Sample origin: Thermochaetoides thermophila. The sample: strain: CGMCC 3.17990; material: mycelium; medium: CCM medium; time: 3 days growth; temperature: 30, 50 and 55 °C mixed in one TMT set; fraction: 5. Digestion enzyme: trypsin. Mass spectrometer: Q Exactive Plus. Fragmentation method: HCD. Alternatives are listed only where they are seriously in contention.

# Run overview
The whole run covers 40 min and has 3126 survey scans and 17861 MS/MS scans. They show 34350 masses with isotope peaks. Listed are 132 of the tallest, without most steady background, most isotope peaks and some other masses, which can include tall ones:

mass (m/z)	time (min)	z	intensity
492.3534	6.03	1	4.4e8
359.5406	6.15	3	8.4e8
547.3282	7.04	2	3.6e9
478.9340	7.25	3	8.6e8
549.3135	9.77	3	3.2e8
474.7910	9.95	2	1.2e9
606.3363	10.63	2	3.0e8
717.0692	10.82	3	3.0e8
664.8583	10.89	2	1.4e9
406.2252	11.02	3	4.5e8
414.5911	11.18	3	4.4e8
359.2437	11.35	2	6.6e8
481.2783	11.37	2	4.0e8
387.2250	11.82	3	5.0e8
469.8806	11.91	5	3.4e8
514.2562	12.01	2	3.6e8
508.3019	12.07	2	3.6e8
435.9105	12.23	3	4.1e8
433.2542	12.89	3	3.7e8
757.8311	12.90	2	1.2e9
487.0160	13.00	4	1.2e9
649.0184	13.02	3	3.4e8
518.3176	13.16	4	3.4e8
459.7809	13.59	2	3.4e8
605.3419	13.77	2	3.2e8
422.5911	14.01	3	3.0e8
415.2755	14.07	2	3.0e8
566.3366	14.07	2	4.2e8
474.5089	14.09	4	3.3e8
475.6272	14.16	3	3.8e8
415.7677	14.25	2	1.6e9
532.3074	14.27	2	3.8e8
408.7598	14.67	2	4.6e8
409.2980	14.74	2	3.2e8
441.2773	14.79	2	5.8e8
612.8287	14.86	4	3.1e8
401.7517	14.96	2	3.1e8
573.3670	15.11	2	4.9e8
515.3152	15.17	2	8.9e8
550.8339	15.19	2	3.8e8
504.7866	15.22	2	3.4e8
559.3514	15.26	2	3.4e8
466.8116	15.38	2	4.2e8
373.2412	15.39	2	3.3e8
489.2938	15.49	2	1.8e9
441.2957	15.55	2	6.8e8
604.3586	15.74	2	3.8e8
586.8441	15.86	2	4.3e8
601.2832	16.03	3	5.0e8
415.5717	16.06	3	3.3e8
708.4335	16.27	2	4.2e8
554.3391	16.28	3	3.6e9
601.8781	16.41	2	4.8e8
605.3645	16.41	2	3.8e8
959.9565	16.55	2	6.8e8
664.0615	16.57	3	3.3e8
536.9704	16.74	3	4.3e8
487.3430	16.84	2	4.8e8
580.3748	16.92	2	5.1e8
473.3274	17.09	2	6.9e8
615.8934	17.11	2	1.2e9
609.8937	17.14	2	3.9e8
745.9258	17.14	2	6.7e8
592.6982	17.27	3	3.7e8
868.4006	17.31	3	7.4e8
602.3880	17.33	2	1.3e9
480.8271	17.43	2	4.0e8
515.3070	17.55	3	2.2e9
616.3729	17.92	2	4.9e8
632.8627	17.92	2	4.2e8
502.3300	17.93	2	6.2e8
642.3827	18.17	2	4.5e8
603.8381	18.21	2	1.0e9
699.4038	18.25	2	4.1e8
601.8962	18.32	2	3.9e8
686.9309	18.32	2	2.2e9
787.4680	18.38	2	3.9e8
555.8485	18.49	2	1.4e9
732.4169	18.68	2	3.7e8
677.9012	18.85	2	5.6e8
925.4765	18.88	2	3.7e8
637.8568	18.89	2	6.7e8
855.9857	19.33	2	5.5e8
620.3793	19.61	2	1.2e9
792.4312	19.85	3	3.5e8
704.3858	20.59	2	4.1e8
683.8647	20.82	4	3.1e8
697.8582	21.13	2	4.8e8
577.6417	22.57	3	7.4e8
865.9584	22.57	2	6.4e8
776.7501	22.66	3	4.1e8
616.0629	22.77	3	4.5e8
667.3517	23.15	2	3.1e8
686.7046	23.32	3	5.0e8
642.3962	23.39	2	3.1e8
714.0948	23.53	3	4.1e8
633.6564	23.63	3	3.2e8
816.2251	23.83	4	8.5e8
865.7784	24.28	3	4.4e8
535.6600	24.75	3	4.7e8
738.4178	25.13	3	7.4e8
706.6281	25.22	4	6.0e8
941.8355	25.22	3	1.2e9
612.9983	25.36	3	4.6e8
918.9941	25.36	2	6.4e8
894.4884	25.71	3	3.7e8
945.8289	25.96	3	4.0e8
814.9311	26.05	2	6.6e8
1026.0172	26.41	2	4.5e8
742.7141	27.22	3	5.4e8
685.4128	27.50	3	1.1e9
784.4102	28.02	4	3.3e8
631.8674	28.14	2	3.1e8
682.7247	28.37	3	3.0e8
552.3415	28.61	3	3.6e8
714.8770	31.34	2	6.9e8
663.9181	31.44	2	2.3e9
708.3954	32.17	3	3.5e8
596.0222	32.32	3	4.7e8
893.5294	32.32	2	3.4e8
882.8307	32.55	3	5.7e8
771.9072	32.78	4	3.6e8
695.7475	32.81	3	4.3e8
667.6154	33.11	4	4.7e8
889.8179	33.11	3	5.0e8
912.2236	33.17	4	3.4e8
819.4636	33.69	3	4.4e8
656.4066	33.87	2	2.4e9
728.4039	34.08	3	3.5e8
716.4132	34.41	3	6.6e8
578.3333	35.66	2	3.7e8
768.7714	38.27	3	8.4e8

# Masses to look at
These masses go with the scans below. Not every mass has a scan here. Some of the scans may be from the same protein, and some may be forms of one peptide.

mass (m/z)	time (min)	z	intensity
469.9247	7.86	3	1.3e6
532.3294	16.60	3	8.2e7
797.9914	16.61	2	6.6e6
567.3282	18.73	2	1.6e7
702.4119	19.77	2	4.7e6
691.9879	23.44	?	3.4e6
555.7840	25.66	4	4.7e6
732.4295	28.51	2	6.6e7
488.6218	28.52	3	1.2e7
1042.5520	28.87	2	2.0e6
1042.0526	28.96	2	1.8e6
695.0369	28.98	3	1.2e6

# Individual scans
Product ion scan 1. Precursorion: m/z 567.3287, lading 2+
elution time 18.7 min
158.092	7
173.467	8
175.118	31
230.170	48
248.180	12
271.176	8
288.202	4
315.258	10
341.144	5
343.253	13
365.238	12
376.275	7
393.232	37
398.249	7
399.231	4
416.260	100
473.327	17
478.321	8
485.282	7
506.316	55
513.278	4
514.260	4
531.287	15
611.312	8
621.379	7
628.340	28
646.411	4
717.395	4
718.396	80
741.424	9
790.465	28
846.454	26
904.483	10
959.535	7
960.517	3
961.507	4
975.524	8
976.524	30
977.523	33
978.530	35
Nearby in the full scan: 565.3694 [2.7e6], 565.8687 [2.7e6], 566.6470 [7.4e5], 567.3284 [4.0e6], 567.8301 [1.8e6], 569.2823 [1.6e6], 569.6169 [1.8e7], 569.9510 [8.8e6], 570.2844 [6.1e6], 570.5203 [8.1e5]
Interpretation: [+229.1629]-YLPN[+0.9840]QLR, very high
Fragment assignments: 158.092 = y1-NH3; 175.118 = y1; 230.170 = intact tag; 271.176 = y2-NH3; 288.202 = y2; 341.144 = PN[+0.9840]Q internal; 365.238 = a1; 393.232 = b1; 398.249 = y3-H2O; 399.231 = y3-NH3; 416.260 = y3; 478.321 = a2; 506.316 = b2; 513.278 = y4-H2O; 514.260 = y4-NH3; 531.287 = y4; 611.312 = y5-NH3; 628.340 = y5; 718.396 = b4; 741.424 = y6; 846.454 = b5; 959.535 = b6

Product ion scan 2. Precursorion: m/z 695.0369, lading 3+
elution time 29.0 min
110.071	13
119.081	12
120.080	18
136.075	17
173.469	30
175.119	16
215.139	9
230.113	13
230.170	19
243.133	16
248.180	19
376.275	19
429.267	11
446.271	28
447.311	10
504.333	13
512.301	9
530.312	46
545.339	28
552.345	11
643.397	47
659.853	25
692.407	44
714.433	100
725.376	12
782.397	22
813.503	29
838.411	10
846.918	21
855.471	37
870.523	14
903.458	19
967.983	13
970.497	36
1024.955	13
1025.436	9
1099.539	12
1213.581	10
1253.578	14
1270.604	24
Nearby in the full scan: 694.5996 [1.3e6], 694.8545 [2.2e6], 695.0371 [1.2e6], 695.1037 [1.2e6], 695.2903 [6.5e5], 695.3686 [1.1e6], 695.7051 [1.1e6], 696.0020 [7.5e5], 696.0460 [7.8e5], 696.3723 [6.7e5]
Interpretation: [+229.1629]-AQTIAVGNEDYFVSALR, very high
Fragment assignments: 120.080 = immonium F; 136.075 = immonium Y; 175.119 = y1; 215.139 = TI internal; 230.113 = QT internal; 230.170 = intact tag; 429.267 = b2; 446.271 = y4; 512.301 = b3-H2O; 530.312 = b3; 545.339 = y5; 643.397 = b4; 692.407 = y6; 714.433 = b5; 813.503 = b6; 855.471 = y7; 870.523 = b7; 970.497 = y8; 1099.539 = y9; 1213.581 = y10; 1253.578 = y11-NH3; 1270.604 = y11

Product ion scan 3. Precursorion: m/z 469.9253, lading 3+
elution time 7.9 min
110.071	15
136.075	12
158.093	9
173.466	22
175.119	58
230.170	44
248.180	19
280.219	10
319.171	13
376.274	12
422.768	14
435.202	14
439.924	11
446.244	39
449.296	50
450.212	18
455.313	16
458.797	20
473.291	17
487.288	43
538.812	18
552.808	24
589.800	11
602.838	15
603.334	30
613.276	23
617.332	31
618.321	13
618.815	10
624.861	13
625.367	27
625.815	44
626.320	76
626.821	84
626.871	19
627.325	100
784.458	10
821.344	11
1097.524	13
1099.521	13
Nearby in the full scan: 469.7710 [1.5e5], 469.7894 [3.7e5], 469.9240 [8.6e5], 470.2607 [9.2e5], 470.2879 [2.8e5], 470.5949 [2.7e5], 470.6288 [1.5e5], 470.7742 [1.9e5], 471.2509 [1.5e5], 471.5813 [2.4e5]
Interpretation: [+229.1629]-K[+229.1629]QEEMER, very high
Fragment assignments: 158.093 = y1-NH3; 175.119 = y1; 230.170 = intact tag; 422.768 = b3 2+; 435.202 = y3; 487.288 = b4 2+; 552.808 = b5 2+; 617.332 = b6 2+; 821.344 = y6

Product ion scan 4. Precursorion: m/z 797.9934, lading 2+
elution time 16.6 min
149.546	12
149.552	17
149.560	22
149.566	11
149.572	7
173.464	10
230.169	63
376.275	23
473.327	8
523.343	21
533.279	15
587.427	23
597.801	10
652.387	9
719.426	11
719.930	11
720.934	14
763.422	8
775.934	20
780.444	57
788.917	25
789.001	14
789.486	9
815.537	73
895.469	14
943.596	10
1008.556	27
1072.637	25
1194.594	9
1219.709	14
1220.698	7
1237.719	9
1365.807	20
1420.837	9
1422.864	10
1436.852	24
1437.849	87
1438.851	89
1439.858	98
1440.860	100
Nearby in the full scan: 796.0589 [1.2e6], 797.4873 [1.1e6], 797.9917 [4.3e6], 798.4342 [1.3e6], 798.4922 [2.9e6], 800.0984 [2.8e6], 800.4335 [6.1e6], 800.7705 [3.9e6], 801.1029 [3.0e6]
Interpretation: [+229.1629]-K[+229.1629]LDQEFK[+229.1629], very high
Fragment assignments: 230.169 = intact tag; 376.275 = y1; 523.343 = y2; 587.427 = b1; 652.387 = y3; 763.422 = y4-NH3; 780.444 = y4; 815.537 = b3; 895.469 = y5; 943.596 = b4; 1008.556 = y6; 1072.637 = b5; 1219.709 = b6

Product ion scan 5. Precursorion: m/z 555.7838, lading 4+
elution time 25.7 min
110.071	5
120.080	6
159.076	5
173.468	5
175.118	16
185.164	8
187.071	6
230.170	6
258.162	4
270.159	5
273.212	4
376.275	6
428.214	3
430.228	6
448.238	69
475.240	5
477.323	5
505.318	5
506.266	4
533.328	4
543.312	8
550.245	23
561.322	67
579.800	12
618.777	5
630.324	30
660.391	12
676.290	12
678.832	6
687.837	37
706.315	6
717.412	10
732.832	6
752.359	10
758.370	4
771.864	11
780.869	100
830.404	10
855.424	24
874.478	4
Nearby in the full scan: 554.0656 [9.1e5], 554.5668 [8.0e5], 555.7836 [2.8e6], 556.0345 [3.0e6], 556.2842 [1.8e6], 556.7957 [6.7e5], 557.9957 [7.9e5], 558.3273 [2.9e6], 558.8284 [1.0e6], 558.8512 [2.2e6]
Interpretation: [+229.1629]-W[+31.9898]LVGEDTFRPPWYHR, high
Fragment assignments: 110.071 = immonium H; 120.080 = immonium F; 159.076 = GE-CO internal; 175.118 = y1; 187.071 = GE internal; 230.170 = intact tag; 428.214 = y6 2+; 448.238 = b1; 475.240 = y3; 506.266 = y7 2+; 533.328 = a2; 543.312 = b2-H2O; 561.322 = b2; 579.800 = y8 2+; 630.324 = y9 2+; 660.391 = b3; 678.832 = y10-H2O 2+; 687.837 = y10 2+; 717.412 = b4; 752.359 = y11 2+; 758.370 = y5; 771.864 = y12-H2O 2+; 780.869 = y12 2+; 830.404 = y13 2+; 855.424 = y6

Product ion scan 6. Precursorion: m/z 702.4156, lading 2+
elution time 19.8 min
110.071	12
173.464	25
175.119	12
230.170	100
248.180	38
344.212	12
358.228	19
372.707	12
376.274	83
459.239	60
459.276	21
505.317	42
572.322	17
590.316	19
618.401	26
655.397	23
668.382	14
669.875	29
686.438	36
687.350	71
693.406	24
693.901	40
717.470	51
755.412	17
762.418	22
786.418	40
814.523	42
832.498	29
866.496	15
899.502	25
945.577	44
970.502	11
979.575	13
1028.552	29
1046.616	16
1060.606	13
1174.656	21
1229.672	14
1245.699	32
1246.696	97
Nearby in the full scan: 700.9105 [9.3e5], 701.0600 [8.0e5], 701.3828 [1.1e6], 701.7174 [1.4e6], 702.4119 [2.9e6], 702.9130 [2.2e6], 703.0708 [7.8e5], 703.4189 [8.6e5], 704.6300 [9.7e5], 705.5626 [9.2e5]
Interpretation: [+229.1629]-NDIDVIEK[+229.1629], high
Fragment assignments: 230.170 = intact tag; 344.212 = b1; 376.274 = y1; 459.239 = b2; 505.317 = y2; 572.322 = b3; 618.401 = y3; 687.350 = b4; 693.406 = parent-H2O 2+; 693.901 = parent-NH3 2+; 717.470 = y4; 786.418 = b5; 832.498 = y5; 899.502 = b6; 945.577 = y6; 1028.552 = b7; 1060.606 = y7
Looks chimeric with: [+229.1629]-TTQTTIASVSQSYEK[+229.1629] (3+, m/z 701.38): 668.382 = y3; 755.412 = y4; 762.418 = b5; 970.502 = y6

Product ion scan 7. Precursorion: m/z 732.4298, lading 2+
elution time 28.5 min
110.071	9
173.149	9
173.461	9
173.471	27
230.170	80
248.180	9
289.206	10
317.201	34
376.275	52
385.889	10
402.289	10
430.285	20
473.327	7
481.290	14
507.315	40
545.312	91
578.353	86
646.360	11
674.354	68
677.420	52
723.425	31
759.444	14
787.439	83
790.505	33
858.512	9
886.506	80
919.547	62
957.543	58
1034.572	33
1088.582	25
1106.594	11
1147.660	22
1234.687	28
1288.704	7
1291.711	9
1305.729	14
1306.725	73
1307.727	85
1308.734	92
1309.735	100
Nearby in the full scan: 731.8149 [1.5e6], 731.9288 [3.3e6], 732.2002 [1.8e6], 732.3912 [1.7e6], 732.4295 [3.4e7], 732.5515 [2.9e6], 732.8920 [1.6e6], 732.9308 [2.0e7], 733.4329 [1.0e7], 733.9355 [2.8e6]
Interpretation: [+229.1629]-SLDELVAMK[+229.1629], very high
Fragment assignments: 230.170 = intact tag; 289.206 = a1; 317.201 = b1; 376.275 = y1; 402.289 = a2; 430.285 = b2; 507.315 = y2; 545.312 = b3; 578.353 = y3; 646.360 = a4; 674.354 = b4; 677.420 = y4; 723.425 = parent-H2O 2+; 759.444 = a5; 787.439 = b5; 790.505 = y5; 858.512 = a6; 886.506 = b6; 919.547 = y6; 957.543 = b7; 1034.572 = y7; 1088.582 = b8; 1147.660 = y8

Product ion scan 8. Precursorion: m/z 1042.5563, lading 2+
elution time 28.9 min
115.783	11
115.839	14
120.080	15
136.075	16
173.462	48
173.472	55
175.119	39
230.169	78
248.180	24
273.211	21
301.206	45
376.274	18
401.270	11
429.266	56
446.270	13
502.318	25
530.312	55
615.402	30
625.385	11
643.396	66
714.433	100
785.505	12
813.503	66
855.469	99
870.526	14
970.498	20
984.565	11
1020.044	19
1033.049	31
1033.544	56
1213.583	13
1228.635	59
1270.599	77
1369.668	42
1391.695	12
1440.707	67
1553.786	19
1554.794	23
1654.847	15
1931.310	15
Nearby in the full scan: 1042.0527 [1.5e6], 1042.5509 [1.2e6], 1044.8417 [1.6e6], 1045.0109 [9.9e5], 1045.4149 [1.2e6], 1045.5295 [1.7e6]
Interpretation: [+229.1629]-AQTIAVGNEDYFVSALR isolated at M+1, very high
Fragment assignments: 120.080 = immonium F; 136.075 = immonium Y; 175.119 = y1; 230.169 = intact tag; 273.211 = a1; 301.206 = b1; 401.270 = a2; 429.266 = b2; 446.270 = y4; 502.318 = a3; 530.312 = b3; 615.402 = a4; 625.385 = b4-H2O; 643.396 = b4; 714.433 = b5; 785.505 = a6; 813.503 = b6; 855.469 = y7; 870.526 = b7; 970.498 = y8; 984.565 = b8; 1033.049 = parent-H2O 2+; 1033.544 = parent-NH3 2+; 1213.583 = y10; 1228.635 = b10; 1270.599 = y11; 1369.668 = y12; 1391.695 = b11; 1440.707 = y13; 1553.786 = y14; 1554.794 = y14 iso1; 1654.847 = y15

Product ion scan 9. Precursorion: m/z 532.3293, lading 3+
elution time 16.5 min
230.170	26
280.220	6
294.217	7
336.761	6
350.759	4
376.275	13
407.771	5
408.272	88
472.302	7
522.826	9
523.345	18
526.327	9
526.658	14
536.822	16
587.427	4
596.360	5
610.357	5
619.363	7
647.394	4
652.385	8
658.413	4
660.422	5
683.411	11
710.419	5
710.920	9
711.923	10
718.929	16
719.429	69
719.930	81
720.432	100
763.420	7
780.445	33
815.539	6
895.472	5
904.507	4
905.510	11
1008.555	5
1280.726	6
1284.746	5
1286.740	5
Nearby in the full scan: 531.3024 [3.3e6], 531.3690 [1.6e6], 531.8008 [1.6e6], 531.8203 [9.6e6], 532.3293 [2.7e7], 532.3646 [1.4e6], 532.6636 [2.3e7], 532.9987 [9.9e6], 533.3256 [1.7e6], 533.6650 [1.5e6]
Same neutral mass as scan 4, in a different charge state and at about the same time. Recurring here: scan 4's b1, b3, y1, y2, y3, y4, y5 and y6.
Interpretation: [+229.1629]-K[+229.1629]LDQEFK[+229.1629], very high
Fragment assignments: 230.170 = intact tag; 294.217 = b1 2+; 350.759 = b2 2+; 376.275 = y1; 408.272 = b3 2+; 472.302 = b4 2+; 523.345 = y2; 526.327 = parent-H2O 3+; 526.658 = parent-NH3 3+; 536.822 = b5 2+; 587.427 = b1; 610.357 = b6 2+; 652.385 = y3; 763.420 = y4-NH3; 780.445 = y4; 815.539 = b3; 895.472 = y5; 1008.555 = y6

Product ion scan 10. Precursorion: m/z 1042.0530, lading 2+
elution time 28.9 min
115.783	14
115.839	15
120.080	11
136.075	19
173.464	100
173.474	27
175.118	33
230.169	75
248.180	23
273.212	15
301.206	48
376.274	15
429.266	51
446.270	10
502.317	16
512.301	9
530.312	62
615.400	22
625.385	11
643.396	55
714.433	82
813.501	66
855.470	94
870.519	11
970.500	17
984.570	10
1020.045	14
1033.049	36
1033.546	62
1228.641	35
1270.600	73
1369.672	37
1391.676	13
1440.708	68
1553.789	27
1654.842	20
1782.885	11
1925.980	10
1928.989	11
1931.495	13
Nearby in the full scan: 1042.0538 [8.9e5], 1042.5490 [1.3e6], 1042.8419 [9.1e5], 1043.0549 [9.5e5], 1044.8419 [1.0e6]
Same neutral mass as scan 2, in a different charge state and at about the same time. The peaks in common include that scan's b5, b6, b7, y1, y4, y7, y8 and y11.
Interpretation: [+229.1629]-AQTIAVGNEDYFVSALR, very high
Fragment assignments: 120.080 = immonium F; 136.075 = immonium Y; 175.118 = y1; 230.169 = intact tag; 273.212 = a1; 301.206 = b1; 429.266 = b2; 446.270 = y4; 502.317 = a3; 512.301 = b3-H2O; 530.312 = b3; 615.400 = a4; 625.385 = b4-H2O; 643.396 = b4; 714.433 = b5; 813.501 = b6; 855.470 = y7; 870.519 = b7; 970.500 = y8; 984.570 = b8; 1033.049 = parent-H2O 2+; 1033.546 = parent-NH3 2+; 1228.641 = b10; 1270.600 = y11; 1369.672 = y12; 1440.708 = y13; 1553.789 = y14; 1654.842 = y15; 1782.885 = y16

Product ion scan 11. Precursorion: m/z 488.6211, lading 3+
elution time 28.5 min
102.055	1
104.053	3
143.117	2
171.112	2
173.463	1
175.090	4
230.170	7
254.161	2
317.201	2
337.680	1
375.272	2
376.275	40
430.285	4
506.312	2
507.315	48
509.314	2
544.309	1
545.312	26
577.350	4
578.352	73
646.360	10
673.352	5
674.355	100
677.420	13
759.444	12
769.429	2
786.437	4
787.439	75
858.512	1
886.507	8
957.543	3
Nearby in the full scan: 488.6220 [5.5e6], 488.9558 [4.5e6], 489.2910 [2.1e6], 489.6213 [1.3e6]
Same neutral mass as scan 7, at another charge and at about the same time. Shared peaks include scan 7's b4, b5, b6, b7, y1, y2, y3 and y4.
Interpretation: [+229.1629]-SLDELVAMK[+229.1629], very high
Fragment assignments: 102.055 = immonium E; 104.053 = immonium M; 143.117 = VA-CO internal; 171.112 = VA internal; 230.170 = intact tag; 254.161 = y2 2+; 317.201 = b1; 376.275 = y1; 430.285 = b2; 507.315 = y2; 545.312 = b3; 578.352 = y3; 646.360 = a4; 674.355 = b4; 677.420 = y4; 759.444 = a5; 769.429 = b5-H2O; 787.439 = b5; 858.512 = a6; 886.507 = b6; 957.543 = b7

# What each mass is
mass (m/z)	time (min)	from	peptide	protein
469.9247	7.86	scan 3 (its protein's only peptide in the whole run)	[+229.1629]-K[+229.1629]QEEMER	Uncharacterized protein (G0S8D4) (rests on one peptide)
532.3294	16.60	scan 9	[+229.1629]-K[+229.1629]LDQEFK[+229.1629]	YAG7-like dimerisation domain-containing protein (G0RYF2)
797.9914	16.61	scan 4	[+229.1629]-K[+229.1629]LDQEFK[+229.1629]	YAG7-like dimerisation domain-containing protein (G0RYF2)
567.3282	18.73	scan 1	[+229.1629]-YLPN[+0.9840]QLR	homogentisate 1,2-dioxygenase (G0S946)
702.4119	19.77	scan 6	[+229.1629]-NDIDVIEK[+229.1629]	TATA-binding protein-associated factor mot1 (G0S6C0)
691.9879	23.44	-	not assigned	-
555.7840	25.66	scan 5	[+229.1629]-W[+31.9898]LVGEDTFRPPWYHR	homogentisate 1,2-dioxygenase (G0S946)
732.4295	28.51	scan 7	[+229.1629]-SLDELVAMK[+229.1629]	YAG7-like dimerisation domain-containing protein (G0RYF2)
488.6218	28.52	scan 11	[+229.1629]-SLDELVAMK[+229.1629]	YAG7-like dimerisation domain-containing protein (G0RYF2)
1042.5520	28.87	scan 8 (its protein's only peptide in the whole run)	[+229.1629]-AQTIAVGNEDYFVSALR isolated at M+1	Uncharacterized protein (G0S5W6) (rests on one peptide)
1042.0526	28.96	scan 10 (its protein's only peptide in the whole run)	[+229.1629]-AQTIAVGNEDYFVSALR	Uncharacterized protein (G0S5W6) (rests on one peptide)
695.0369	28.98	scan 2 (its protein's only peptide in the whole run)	[+229.1629]-AQTIAVGNEDYFVSALR	Uncharacterized protein (G0S5W6) (rests on one peptide)

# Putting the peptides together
- Scans 1 and 5: 2 peptides of homogentisate 1,2-dioxygenase (CTHT_0044520, G0S946, Chaetomium thermophilum). These scans cover residues 104-110 and 342-356 of its 471 residues.
- Scans 4, 7, 9 and 11: 2 peptides of YAG7-like dimerisation domain-containing protein (CTHT_0006480, G0RYF2, Chaetomium thermophilum). These scans cover residues 92-100 and 132-138 of its 466 residues.